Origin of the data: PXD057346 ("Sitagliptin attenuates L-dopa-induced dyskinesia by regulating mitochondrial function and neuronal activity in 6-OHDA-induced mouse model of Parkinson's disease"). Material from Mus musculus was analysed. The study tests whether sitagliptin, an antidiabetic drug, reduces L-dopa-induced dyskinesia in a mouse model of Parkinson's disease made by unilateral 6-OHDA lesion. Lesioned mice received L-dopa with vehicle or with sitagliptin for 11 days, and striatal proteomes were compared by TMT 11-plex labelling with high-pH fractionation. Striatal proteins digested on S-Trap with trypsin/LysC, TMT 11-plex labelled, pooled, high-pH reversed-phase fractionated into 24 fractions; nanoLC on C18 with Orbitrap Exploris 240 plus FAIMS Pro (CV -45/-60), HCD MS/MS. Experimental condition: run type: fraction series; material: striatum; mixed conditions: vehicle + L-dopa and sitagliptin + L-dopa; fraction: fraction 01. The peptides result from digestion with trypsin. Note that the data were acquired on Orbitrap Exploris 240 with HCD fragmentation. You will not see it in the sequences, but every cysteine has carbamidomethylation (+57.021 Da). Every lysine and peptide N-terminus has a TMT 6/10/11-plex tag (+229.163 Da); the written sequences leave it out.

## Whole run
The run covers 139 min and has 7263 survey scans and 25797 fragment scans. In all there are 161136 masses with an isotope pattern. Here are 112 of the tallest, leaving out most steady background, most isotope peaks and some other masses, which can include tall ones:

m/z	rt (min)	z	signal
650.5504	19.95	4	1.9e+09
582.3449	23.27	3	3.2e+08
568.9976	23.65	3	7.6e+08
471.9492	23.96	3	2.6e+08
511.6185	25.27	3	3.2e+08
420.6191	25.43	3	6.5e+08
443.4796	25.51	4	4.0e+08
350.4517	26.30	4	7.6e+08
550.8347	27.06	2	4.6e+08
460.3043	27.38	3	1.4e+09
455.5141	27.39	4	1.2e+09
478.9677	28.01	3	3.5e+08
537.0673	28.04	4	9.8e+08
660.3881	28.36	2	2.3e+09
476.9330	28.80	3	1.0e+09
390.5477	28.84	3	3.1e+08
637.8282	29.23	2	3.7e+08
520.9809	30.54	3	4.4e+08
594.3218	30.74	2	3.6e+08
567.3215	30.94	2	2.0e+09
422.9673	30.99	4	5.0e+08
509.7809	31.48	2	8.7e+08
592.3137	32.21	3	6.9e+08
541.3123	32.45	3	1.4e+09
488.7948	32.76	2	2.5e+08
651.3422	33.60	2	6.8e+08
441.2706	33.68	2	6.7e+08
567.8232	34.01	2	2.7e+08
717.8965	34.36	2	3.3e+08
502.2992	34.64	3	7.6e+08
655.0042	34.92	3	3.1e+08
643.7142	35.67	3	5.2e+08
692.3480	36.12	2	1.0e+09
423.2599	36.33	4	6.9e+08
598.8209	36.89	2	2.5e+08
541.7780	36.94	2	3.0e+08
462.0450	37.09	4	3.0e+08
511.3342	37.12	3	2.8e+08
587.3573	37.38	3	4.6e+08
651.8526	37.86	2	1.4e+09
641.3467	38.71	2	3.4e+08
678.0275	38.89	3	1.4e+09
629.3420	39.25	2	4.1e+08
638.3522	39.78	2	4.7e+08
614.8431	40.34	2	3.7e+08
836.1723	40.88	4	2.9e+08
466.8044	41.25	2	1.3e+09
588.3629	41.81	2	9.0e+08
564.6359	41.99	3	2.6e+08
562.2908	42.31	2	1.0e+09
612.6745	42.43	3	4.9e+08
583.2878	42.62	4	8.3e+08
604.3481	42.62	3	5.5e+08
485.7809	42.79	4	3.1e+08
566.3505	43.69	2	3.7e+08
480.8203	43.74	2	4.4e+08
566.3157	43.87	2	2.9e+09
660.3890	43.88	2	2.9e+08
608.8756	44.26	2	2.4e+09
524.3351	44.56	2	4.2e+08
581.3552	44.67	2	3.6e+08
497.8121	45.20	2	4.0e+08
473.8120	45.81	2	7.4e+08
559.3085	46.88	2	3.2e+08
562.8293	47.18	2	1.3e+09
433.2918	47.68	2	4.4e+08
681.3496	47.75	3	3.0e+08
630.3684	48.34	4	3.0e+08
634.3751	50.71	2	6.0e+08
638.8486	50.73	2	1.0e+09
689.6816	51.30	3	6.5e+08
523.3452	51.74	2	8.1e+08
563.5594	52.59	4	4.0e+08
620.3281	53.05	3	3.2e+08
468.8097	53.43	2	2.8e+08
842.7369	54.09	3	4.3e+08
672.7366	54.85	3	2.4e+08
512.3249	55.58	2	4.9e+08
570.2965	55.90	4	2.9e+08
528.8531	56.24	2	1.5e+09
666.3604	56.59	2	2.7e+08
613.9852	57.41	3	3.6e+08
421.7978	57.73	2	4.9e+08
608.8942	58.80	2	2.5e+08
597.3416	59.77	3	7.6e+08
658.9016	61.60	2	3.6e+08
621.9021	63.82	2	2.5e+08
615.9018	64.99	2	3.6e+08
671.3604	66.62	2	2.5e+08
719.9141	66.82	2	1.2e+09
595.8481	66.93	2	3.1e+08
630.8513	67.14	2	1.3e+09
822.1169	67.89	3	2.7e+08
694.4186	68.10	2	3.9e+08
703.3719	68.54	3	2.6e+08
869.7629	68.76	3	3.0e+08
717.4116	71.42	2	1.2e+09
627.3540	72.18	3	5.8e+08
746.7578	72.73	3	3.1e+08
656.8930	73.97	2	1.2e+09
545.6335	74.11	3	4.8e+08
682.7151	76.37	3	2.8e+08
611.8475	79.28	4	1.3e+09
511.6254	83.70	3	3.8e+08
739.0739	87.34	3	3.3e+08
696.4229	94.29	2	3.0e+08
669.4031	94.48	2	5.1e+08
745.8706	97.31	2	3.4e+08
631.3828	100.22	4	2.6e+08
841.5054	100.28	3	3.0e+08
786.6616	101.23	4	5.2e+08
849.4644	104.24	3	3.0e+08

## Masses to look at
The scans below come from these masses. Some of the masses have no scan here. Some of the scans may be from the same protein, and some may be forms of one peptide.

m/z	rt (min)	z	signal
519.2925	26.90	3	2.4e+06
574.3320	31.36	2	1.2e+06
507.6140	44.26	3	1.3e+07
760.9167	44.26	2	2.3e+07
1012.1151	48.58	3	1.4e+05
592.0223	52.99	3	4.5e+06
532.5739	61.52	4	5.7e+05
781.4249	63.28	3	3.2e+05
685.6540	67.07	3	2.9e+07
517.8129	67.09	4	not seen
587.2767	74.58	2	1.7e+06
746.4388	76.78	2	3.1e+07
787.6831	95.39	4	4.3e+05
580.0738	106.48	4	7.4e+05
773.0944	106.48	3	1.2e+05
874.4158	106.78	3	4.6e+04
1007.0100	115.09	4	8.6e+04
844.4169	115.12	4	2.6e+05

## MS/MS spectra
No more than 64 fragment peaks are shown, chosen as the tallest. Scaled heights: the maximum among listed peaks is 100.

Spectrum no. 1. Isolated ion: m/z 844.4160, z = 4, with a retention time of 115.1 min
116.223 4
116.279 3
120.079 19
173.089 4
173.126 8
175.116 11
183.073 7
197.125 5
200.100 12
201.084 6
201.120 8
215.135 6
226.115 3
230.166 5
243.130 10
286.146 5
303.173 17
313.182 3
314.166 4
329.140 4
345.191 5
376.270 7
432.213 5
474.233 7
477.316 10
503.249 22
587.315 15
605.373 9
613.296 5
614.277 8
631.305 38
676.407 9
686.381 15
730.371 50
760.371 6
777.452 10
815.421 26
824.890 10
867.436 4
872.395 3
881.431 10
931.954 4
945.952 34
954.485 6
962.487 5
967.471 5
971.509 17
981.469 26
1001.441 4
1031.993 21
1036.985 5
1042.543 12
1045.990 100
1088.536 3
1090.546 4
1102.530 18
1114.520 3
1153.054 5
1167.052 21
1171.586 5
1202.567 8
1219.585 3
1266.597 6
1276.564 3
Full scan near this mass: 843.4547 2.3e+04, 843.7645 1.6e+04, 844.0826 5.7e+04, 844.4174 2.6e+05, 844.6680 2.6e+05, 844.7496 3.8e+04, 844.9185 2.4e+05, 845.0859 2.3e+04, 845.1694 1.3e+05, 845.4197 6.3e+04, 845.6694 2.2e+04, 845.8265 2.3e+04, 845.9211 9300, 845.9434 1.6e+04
Peptide call: DELVEFQEGSRELEAELEAQLVQAEQR
Confidence in the match: 0.99
Source protein: Nuclear distribution protein nudE-like 1 (Ndel1, Q9ERR1)
Peak assignments:
y1 +R 175.116
y2 +Q 303.173
y3 +E 432.213
y4 +A 503.249
y5 +Q 631.305
y6 +V 730.371
y8 +QL 971.509
y9 +A 1042.543
y10 +E 1171.586
b1 +D 345.191
b2 +E 474.233
b3 +L 587.315
b4 +V 686.381
b5 +E 815.421
b6 +F 962.487
b7 +Q 1090.546
b8 +E 1219.585
b11++ +GSR 760.371
b12++ +E 824.890
b13++ +L 881.431
b14++ +E 945.952
b15++ +A 981.469
b16++ +E 1045.990
b17++ +L 1102.530
b18++ +E 1167.052
b19++ +A 1202.567
b20++ +Q 1266.597
y2-NH3 286.146
y5-H2O 613.296
y5-NH3 614.277
y8-NH3 954.485
b16-H2O++ 1036.985
internal EA-CO 173.089
internal EA-H2O 183.073
internal AQ 200.100
internal EA 201.084
internal EL-CO 215.135
internal EL 243.130
internal AQL 313.182
internal LEA 314.166
internal EAQ 329.140
imm. F 120.079
cleaved tag 230.166

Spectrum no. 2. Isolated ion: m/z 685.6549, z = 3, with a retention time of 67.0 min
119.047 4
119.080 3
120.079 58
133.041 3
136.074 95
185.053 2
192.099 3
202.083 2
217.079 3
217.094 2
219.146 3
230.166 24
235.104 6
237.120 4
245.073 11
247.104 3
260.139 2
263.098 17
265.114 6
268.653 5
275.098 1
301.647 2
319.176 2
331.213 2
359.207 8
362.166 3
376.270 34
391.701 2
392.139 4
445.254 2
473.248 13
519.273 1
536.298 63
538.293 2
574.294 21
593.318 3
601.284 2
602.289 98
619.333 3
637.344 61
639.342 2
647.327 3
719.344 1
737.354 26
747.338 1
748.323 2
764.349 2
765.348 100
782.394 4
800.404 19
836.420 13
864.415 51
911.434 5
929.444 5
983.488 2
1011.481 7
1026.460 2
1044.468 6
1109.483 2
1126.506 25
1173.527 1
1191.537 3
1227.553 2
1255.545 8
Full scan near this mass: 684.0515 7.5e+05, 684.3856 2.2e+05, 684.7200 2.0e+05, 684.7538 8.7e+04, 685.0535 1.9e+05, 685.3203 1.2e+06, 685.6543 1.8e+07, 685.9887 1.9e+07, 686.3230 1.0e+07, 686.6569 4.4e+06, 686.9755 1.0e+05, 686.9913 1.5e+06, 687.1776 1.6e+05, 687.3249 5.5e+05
Peptide call: ENEYVFDEYTCK
Confidence in the match: 0.99
Source protein: Metabotropic glutamate receptor 5 (Grm5, Q3UVX5)
Peak assignments:
y1 +K 376.270
y2 +C 536.298
y2++ 268.653
y3 +T 637.344
y3++ 319.176
y4 +Y 800.404
y5 +E 929.444
y6 +D 1044.468
y7 +F 1191.537
b1 +E 359.207
b2 +N 473.248
b3 +E 602.289
b4 +Y 765.348
b5 +V 864.415
b6 +F 1011.481
b7 +D 1126.506
b8 +E 1255.545
y2-NH3 519.273
y2-NH3++ 260.139
y3-H2O 619.333
y4-H2O 782.394
y4-H2O++ 391.701
y5-H2O 911.434
y6-H2O 1026.460
y7-H2O 1173.527
b4-H2O 747.338
b4-NH3 748.323
b7-NH3 1109.483
a1 331.213
a2 445.254
a3 574.294
a4 737.354
a5 836.420
a6 983.488
a8 1227.553
internal DE-CO 217.079
internal FD-CO 235.104
internal YT-CO 237.120
internal DE 245.073
internal YT-H2O 247.104
internal FD 263.098
internal YT 265.114
internal VFD 362.166
internal FDE 392.139
imm. F 120.079
imm. C(cam) 133.041
imm. Y 136.074
cleaved tag 230.166

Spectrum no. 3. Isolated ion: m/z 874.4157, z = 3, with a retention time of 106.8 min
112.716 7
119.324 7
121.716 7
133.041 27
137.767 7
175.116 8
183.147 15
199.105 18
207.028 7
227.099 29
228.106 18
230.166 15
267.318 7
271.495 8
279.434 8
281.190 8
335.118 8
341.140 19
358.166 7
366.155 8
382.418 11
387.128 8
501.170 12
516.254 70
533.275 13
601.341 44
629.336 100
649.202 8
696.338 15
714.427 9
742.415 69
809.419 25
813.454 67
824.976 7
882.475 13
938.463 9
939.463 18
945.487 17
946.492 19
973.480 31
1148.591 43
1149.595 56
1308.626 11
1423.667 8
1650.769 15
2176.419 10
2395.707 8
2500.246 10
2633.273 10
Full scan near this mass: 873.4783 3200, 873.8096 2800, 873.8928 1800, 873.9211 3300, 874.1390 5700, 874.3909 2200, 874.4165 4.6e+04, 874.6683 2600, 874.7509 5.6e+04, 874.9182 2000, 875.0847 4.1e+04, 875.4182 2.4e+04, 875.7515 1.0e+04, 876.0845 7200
Peptide call: DGNILACPENCPLELYNLMR
Confidence in the match: 0.99
Source protein: Muscle, skeletal receptor tyrosine-protein kinase (Musk, Q61006)
Peak assignments:
y1 +R 175.116
y4 +NLM 533.275
y5 +Y 696.338
y6 +L 809.419
y7 +E 938.463
y9 +PL 1148.591
y10 +C 1308.626
b3 +DGN 516.254
b4 +I 629.336
b5 +L 742.415
b6 +A 813.454
b7 +C 973.480
a4 601.341
a5 714.427
a7 945.487
internal PE-CO 199.105
internal PE 227.099
internal PEN 341.140
internal CPE 387.128
internal CPEN 501.170
imm. C(cam) 133.041
cleaved tag 230.166
a7 iso1 946.492
y9 iso1 1149.595

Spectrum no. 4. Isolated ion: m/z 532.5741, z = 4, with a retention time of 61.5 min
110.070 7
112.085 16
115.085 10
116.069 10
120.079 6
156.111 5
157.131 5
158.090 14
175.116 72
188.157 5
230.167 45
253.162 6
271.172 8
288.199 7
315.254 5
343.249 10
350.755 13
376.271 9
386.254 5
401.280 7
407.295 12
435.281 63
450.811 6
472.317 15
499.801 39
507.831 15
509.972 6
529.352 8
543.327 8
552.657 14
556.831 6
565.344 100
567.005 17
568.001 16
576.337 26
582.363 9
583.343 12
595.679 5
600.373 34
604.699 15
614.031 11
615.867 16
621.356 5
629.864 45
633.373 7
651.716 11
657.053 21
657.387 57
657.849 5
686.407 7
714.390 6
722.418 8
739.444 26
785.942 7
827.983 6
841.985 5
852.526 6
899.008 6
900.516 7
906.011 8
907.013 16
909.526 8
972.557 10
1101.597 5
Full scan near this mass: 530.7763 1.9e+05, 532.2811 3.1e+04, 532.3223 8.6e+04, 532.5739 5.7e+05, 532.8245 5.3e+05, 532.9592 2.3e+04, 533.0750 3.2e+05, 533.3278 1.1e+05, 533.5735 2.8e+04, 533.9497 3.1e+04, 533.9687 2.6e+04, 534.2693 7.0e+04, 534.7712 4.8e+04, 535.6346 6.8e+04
Peptide call: LKLSNDEIRQAILR
Confidence in the match: 0.99
Source protein: Disheveled-associated activator of morphogenesis 2 (Daam2, Q80U19)
Peak assignments:
y1 +R 175.116
y2 +L 288.199
y3 +I 401.280
y4 +A 472.317
y5 +Q 600.373
y7++ +IR 435.281
y8++ +E 499.801
y11++ +SND 657.849
y12++ +L 714.390
y13+++ +K 595.679
b1 +L 343.249
b2++ +K 350.755
b3++ +L 407.295
b4++ +S 450.811
b5++ +N 507.831
b6++ +D 565.344
b7++ +E 629.864
b8++ +I 686.407
b9+++ +R 509.972
b10+++ +Q 552.657
b11+++ +A 576.337
b12+++ +I 614.031
y1-NH3 158.090
y2-NH3 271.172
y5-NH3 583.343
y6-NH3 739.444
y7-NH3 852.526
b6-NH3++ 556.831
b7-NH3++ 621.356
a1 315.254
imm. R-NH3 112.085
cleaved tag 230.167

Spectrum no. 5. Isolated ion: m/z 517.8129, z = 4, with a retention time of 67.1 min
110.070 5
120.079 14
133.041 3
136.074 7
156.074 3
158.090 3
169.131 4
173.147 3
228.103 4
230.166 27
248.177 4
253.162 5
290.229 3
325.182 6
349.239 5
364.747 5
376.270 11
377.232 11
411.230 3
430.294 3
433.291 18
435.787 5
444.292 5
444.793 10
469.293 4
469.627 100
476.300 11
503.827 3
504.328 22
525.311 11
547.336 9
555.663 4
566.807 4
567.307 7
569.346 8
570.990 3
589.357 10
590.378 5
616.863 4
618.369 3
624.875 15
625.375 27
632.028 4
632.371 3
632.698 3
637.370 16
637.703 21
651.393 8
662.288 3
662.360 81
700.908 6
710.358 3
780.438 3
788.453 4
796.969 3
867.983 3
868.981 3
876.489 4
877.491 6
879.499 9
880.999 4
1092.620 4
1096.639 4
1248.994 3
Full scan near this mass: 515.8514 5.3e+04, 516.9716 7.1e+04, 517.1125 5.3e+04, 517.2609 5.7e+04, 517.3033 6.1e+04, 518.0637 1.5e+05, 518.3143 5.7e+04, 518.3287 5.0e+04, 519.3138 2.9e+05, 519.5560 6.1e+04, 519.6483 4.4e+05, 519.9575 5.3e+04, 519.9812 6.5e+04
Peptide call: FVADLRKEFAGK
Confidence in the match: 0.99
Source protein: Phosphomannomutase 2 (Pmm2, Q9Z2M7)
Peak assignments:
y1 +K 376.270
y2 +G 433.291
y3 +A 504.328
y4 +F 651.393
y5 +E 780.438
y6++ +K 569.346
y8+++ +LR 469.627
y10++ +AD 796.969
b1 +F 377.232
b2 +V 476.300
b3 +A 547.336
b4 +D 662.360
y10-NH3++ 788.453
b8-NH3++ 700.908
a1 349.239
imm. F 120.079
cleaved tag 230.166

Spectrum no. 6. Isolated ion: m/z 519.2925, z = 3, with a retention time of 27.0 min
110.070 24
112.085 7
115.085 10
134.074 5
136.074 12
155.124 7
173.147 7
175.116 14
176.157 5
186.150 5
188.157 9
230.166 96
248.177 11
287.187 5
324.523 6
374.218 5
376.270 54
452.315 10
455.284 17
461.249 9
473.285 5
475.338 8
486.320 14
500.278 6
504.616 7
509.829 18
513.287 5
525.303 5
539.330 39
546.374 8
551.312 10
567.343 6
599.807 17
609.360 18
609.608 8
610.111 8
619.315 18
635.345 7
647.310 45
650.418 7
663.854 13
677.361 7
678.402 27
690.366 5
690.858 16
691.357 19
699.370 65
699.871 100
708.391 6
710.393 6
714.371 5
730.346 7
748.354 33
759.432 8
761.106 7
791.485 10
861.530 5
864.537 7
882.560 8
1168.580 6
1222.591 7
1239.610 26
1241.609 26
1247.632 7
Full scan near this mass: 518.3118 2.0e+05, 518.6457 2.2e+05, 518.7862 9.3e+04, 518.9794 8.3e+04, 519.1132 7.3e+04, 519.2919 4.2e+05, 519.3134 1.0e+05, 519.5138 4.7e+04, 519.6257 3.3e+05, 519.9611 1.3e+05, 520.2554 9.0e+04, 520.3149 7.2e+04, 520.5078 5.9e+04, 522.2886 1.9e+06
Peptide call: GSSGETLRYK
Confidence in the match: 0.99
Source protein: Metabotropic glutamate receptor 5 (Grm5, Q3UVX5)
Peak assignments:
y1 +K 376.270
y2 +Y 539.330
y5++ +TLR 455.284
y9++ 635.345
b1 +G 287.187
b2 +S 374.218
b3 +S 461.249
b5 +GE 647.310
b6 +T 748.354
y3-NH3 678.402
y4-NH3 791.485
b6-H2O 730.346
a5 619.315
parent-H2O+++ 513.287
internal ETLR 500.278
imm. R-NH3 112.085
imm. Y 136.074
cleaved tag 230.166

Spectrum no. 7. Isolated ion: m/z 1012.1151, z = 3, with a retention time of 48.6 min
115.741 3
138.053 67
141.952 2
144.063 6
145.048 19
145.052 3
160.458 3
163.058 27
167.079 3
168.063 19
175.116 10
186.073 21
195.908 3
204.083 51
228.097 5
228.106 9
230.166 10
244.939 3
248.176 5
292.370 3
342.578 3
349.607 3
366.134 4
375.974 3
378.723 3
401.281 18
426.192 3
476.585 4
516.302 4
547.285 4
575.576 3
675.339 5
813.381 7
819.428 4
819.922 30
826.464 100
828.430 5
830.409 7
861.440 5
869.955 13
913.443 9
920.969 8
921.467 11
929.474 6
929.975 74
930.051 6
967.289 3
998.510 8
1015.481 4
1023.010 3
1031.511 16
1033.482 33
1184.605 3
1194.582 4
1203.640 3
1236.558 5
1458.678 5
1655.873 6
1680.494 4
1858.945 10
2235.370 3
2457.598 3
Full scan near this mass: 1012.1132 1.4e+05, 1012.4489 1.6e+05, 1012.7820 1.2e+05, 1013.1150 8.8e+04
Peptide call: NQSVGDPNVDLIR carrying about 1378 Da of N-glycan of unsettled composition
Confidence in the match: 0.90
Source protein: Lysosome membrane protein 2 (Scarb2, O35114)
Peak assignments:
y1 +R 175.116
y3 +LI 401.281
y7 826.464
y9 +GD 998.510
y11 +SV 1184.605
b6 830.409
b6-NH3 813.381
oxonium HexNAc fragment 138.053
oxonium HexNAc fragment 144.063
oxonium HexNAc-2H2O 168.063
oxonium HexNAc-H2O 186.073
oxonium HexNAc 204.083
oxonium HexHexNAc 366.134
Y1++ 929.975
Y2++ 1031.511
Y0 1655.873
Y1 1858.945
internal DPNV 426.192
cleaved tag 230.166

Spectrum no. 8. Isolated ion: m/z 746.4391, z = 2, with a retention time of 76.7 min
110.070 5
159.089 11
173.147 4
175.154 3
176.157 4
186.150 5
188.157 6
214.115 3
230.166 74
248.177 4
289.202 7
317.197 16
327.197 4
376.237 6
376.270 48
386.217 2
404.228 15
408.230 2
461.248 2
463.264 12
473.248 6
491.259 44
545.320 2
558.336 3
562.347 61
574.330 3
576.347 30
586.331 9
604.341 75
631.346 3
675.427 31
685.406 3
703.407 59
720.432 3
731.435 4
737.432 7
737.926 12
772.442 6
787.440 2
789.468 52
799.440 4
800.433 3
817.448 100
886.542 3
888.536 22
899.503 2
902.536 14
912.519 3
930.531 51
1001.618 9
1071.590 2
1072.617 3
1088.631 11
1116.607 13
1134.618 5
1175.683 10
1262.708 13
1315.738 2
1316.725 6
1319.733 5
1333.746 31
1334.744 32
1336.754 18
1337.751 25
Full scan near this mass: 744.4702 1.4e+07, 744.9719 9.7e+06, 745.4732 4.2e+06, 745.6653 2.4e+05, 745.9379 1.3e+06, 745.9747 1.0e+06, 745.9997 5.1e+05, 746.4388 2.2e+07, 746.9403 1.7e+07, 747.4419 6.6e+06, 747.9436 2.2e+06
Peptide call: SSSLVNLWK
Confidence in the match: 0.99
Source protein: Metabotropic glutamate receptor 5 (Grm5, Q3UVX5)
Peak assignments:
y1 +K 376.270
y2 +W 562.347
y3 +L 675.427
y4 +N 789.468
y5 +V 888.536
y6 +L 1001.618
y8 +SS 1175.683
b1 +S 317.197
b2 +S 404.228
b3 +S 491.259
b4 +L 604.341
b5 +V 703.407
b6 +N 817.448
b7 +L 930.531
b8 +W 1116.607
y2-NH3 545.320
y4-NH3 772.442
b2-H2O 386.217
b3-H2O 473.248
b4-H2O 586.331
b6-H2O 799.440
b7-H2O 912.519
a1 289.202
a2 376.237
a3 463.264
a4 576.347
a7 902.536
parent-H2O++ 737.432
parent-NH3++ 737.926
internal VN 214.115
internal LVN 327.197
imm. W 159.089
cleaved tag 230.166

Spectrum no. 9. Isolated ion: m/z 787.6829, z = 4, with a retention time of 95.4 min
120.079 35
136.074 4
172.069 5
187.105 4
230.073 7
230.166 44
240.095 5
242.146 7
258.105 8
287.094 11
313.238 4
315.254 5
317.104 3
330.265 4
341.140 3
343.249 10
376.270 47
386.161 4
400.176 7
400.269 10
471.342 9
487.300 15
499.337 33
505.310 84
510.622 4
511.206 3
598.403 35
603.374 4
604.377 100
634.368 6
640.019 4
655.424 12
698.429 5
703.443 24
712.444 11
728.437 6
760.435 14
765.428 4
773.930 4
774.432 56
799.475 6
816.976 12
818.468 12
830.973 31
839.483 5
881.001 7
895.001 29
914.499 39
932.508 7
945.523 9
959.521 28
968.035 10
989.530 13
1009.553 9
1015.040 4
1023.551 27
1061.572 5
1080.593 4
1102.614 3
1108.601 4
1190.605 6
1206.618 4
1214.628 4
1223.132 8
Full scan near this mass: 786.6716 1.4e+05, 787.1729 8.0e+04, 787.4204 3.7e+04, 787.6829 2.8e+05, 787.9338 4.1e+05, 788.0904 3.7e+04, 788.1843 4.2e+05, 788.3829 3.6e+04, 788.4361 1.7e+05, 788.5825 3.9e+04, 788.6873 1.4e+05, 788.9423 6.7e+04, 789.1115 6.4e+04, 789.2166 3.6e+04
Peptide call: IGVVGGSDFEKLQEQLGNDVVEK
Confidence in the match: 0.99
Source protein: Phosphomannomutase 2 (Pmm2, Q9Z2M7)
Peak assignments:
y1 +K 376.270
y2 +E 505.310
y3 +V 604.377
y4 +V 703.443
y5 +D 818.468
y6 +N 932.508
y7 +G 989.530
y8 +L 1102.614
b1 +I 343.249
b2 +G 400.269
b3 +V 499.337
b4 +V 598.403
b5 +G 655.424
b6 +G 712.444
b7 +S 799.475
b8 +D 914.499
b9 +F 1061.572
b10 +E 1190.605
b11++ +K 774.432
b12++ +L 830.973
b13++ +Q 895.001
b14++ +E 959.521
b15++ +Q 1023.551
b17++ +LG 1108.601
b19++ +ND 1223.132
y2-H2O 487.300
b11-H2O++ 765.428
b15-NH3++ 1015.040
b19-NH3++ 1214.628
a1 315.254
a3 471.342
internal GN 172.069
internal ND 230.073
internal QE-H2O 240.095
internal LQ 242.146
internal QE 258.105
internal GND 287.094
internal GGSD 317.104
internal QEQ 386.161
internal LGND 400.176
internal FEK 634.368
internal EKLQ 728.437
imm. F 120.079
cleaved tag 230.166

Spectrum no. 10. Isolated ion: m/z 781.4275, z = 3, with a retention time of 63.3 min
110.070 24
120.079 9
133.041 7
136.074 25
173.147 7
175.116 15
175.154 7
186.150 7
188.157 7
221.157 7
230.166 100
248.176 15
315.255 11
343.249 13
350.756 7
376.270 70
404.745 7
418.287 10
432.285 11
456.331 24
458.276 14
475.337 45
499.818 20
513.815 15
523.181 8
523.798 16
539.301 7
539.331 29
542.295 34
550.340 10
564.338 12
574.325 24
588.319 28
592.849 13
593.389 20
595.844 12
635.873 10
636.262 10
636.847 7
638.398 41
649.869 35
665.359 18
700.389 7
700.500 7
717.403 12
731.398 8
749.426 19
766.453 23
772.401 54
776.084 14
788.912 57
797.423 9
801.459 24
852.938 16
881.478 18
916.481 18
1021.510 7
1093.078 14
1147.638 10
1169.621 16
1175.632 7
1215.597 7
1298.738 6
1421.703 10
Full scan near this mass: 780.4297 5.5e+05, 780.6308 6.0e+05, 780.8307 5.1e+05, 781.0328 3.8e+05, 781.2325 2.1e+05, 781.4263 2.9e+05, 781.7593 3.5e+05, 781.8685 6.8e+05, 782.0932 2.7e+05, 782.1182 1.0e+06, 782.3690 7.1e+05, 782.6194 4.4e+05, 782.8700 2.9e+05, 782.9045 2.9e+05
Peptide call: LKYYTGNYDQYVK
Confidence in the match: 0.99
Source protein: ATP-binding cassette sub-family F member 2 (Abcf2, Q99LE6)
Peak assignments:
y1 +K 376.270
y2 +V 475.337
y3 +Y 638.398
y4 +Q 766.453
y5 +D 881.478
y8 +GNY 1215.597
b1 +L 343.249
b2 +K 700.500
b2++ 350.756
b3++ +Y 432.285
b4++ +Y 513.815
b5++ +T 564.338
b6++ +G 592.849
b7 +N 1298.738
b7++ 649.869
b8++ +Y 731.398
b9++ +D 788.912
b10++ +Q 852.938
y4-NH3 749.426
a1 315.255
imm. Y 136.074
cleaved tag 230.166

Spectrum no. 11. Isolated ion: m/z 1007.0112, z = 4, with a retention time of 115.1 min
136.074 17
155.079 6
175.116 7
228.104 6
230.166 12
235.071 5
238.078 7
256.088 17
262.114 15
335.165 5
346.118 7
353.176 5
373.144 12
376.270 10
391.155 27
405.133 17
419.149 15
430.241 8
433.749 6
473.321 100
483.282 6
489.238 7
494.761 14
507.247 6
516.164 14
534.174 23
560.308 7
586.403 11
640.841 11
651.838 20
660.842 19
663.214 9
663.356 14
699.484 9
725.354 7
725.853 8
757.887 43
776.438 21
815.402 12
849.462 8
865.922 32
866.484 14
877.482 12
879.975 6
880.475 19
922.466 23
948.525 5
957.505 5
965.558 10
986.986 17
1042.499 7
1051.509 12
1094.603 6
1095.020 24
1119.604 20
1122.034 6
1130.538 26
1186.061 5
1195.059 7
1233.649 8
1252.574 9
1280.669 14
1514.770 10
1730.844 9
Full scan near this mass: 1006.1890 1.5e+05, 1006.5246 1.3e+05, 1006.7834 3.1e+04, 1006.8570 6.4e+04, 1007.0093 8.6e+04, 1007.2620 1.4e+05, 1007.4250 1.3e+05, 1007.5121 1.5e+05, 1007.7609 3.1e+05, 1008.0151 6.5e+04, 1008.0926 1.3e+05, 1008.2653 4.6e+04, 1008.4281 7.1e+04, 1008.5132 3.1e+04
Peptide call: FTANITELNSMM[+15.9949]LSTAAAPGPPGTPICSSYLIPK
Confidence in the match: 0.45
Next best: FTANITELNSM[+15.9949]MLSTAAAPGPPGTPICSSYLIPK, 0.45
Positional isomers that this scan does not fully resolve.
Source protein: Metabotropic glutamate receptor 5 (Grm5, Q3UVX5)
Peak assignments (top candidate):
y1 +K 376.270
y2 +P 473.321
y3 +I 586.403
y4 +L 699.484
y14++ 879.975
b4 663.356
b5 +I 776.438
b6 +T 877.482
b8 +EL 1119.604
b9 +N 1233.649
internal PPGT 353.176
internal PGPPGT 507.247
imm. Y 136.074
cleaved tag 230.166

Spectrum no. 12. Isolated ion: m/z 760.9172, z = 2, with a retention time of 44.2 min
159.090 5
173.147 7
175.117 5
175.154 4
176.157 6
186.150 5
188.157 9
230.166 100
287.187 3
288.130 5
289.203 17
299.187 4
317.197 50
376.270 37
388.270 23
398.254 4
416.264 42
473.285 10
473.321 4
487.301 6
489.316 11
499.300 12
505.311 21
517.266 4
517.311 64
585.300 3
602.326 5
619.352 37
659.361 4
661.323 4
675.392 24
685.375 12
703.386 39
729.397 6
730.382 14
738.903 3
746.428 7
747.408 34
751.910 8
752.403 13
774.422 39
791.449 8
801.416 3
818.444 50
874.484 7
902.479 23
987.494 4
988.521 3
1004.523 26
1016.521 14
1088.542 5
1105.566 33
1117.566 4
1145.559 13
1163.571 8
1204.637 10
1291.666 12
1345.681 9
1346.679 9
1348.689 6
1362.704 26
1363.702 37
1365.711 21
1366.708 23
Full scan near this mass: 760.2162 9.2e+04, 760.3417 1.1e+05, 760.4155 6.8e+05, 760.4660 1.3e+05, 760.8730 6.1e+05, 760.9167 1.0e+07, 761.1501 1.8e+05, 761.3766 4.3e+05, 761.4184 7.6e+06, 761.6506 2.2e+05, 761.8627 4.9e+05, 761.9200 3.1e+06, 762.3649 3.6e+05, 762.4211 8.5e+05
Peptide call: SVTWAQNEK
Confidence in the match: 0.99
Source protein: Metabotropic glutamate receptor 5 (Grm5, Q3UVX5)
Peak assignments:
y1 +K 376.270
y2 +E 505.311
y3 +N 619.352
y4 +Q 747.408
y5 +A 818.444
y6 +W 1004.523
y7 +T 1105.566
y8 +V 1204.637
b1 +S 317.197
b2 +V 416.264
b3 +T 517.311
b4 +W 703.386
b5 +A 774.422
b6 +Q 902.479
b7 +N 1016.521
b8 +E 1145.559
y2-H2O 487.301
y3-NH3 602.326
y4-H2O 729.397
y4-NH3 730.382
y5-NH3 801.416
y6-NH3 987.494
y7-NH3 1088.542
b2-H2O 398.254
b3-H2O 499.300
b4-H2O 685.375
a1 289.203
a2 388.270
a3 489.316
a4 675.392
a5 746.428
a6 874.484
a7 988.521
a8 1117.566
parent-H2O++ 751.910
parent-NH3++ 752.403
internal TW 288.130
imm. W 159.090
cleaved tag 230.166

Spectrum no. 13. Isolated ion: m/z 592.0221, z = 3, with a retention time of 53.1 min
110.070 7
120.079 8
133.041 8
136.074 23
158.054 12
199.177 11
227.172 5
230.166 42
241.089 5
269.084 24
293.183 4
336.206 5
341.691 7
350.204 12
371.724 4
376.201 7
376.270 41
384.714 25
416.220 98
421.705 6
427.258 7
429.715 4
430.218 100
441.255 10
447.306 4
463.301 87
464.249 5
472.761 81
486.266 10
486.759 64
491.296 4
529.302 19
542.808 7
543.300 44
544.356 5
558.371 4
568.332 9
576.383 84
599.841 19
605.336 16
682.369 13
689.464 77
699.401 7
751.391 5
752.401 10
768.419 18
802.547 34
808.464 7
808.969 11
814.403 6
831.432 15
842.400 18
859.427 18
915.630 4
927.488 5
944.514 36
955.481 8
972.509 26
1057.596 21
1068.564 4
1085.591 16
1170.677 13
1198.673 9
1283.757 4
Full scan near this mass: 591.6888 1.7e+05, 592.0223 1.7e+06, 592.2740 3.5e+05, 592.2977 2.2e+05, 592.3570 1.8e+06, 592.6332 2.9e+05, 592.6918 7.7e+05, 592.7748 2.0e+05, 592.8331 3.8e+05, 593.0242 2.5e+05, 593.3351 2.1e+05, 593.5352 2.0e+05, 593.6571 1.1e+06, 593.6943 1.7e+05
Peptide call: RAQNCIILLSK
Confidence in the match: 0.99
Source protein: Disheveled-associated activator of morphogenesis 2 (Daam2, Q80U19)
Peak assignments:
y1 +K 376.270
y2 +S 463.301
y3 +L 576.383
y4 +L 689.464
y5 +I 802.547
y6 +I 915.630
b3++ +RAQ 293.183
b4 +N 699.401
b4++ 350.204
b5 +C 859.427
b5++ 430.218
b6 +I 972.509
b6++ 486.759
b7 +I 1085.591
b7++ 543.300
b8 +L 1198.673
b8++ 599.841
y3-H2O 558.371
b3-NH3 568.332
b4-NH3 682.369
b4-NH3++ 341.691
b5-NH3 842.400
b5-NH3++ 421.705
b6-NH3 955.481
b7-NH3 1068.564
a5 831.432
a6 944.514
a7 1057.596
a8 1170.677
internal II-CO 199.177
internal II 227.172
imm. C(cam) 133.041
cleaved tag 230.166

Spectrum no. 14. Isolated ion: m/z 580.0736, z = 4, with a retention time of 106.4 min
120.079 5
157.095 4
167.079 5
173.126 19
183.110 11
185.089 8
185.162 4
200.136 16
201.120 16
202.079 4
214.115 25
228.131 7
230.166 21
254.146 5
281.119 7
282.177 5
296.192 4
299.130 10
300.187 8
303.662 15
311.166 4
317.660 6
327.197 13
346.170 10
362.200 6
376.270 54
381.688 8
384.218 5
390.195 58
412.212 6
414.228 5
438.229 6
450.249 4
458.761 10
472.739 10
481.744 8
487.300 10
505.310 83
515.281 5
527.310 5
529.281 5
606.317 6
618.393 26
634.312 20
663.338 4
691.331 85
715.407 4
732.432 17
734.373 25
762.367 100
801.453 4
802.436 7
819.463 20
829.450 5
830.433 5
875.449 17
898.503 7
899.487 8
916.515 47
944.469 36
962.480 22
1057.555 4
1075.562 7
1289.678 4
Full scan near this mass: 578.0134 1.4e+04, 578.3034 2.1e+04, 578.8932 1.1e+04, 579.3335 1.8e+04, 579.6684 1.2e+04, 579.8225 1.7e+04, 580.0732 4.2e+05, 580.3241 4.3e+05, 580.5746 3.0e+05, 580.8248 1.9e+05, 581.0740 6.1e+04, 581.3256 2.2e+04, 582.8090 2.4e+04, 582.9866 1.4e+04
Peptide call: CPFGALSIVNLPSNLEK
Confidence in the match: 0.99
Source protein: ATP-binding cassette sub-family E member 1 (Abce1, P61222)
Peak assignments:
y1 +K 376.270
y2 +E 505.310
y3 +L 618.393
y4 +N 732.432
y5 +S 819.463
y6 +P 916.515
y6++ 458.761
b1 +C 390.195
b3 +PF 634.312
b4 +G 691.331
b5 +A 762.367
b6 +L 875.449
b7 +S 962.480
b8 +I 1075.562
y2-H2O 487.300
y4-NH3 715.407
y5-H2O 801.453
y5-NH3 802.436
y6-H2O 898.503
y6-NH3 899.487
y6-NH3++ 450.249
b7-H2O 944.469
b8-H2O 1057.555
a1 362.200
a3 606.317
a4 663.338
a5 734.373
internal PS-CO 157.095
internal PS-H2O 167.079
internal LS-CO 173.126
internal LS-H2O 183.110
internal PS 185.089
internal NL-CO 200.136
internal LS 201.120
internal SN 202.079
internal VN 214.115
internal NL 228.131
internal PSN-H2O 281.119
internal SIV-H2O 282.177
internal PSN 299.130
internal SIV 300.187
internal IVN 327.197
internal NLPS 412.212
internal SIVN 414.228
imm. F 120.079
cleaved tag 230.166

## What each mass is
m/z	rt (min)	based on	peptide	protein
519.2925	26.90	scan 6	GSSGETLRYK	Grm5
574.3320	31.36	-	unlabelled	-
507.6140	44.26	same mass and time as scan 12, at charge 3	SVTWAQNEK	Grm5
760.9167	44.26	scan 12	SVTWAQNEK	Grm5
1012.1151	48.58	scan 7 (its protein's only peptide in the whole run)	NQSVGDPNVDLIR plus an N-glycan near 1378 Da; its composition is open	Scarb2 (rests on one peptide)
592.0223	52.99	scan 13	RAQNCIILLSK	Daam2
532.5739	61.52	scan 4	LKLSNDEIRQAILR	Daam2
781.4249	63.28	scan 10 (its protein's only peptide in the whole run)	LKYYTGNYDQYVK	Abcf2 (rests on one peptide)
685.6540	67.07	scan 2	ENEYVFDEYTCK	Grm5
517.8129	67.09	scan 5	FVADLRKEFAGK	Pmm2
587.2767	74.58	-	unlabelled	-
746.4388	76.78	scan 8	SSSLVNLWK	Grm5
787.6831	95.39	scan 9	IGVVGGSDFEKLQEQLGNDVVEK	Pmm2
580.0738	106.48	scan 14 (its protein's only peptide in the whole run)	CPFGALSIVNLPSNLEK	Abce1 (rests on one peptide)
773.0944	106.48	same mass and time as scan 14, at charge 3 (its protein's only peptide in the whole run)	CPFGALSIVNLPSNLEK	Abce1 (rests on one peptide)
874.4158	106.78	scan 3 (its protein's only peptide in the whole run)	DGNILACPENCPLELYNLMR	Musk (rests on one peptide)
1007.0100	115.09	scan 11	FTANITELNSMM[+15.9949]LSTAAAPGPPGTPICSSYLIPK (site uncertain)	Grm5
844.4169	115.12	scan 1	DELVEFQEGSRELEAELEAQLVQAEQR	Ndel1

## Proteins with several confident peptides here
- Scans 2, 6, 8, 11 and 12: 5 peptides of Metabotropic glutamate receptor 5 (Grm5, Q3UVX5). These scans cover residues 538-549, 858-866, 869-878, 913-921 and 1064-1097 of its 1203 residues.
- Scans 4 and 13: 2 peptides of Disheveled-associated activator of morphogenesis 2 (Daam2, Q80U19). These scans cover residues 725-749 of its 1115 residues.
- Scans 5 and 9: 2 peptides of Phosphomannomutase 2 (Pmm2, Q9Z2M7). These scans cover residues 37-59 and 153-164 of its 242 residues.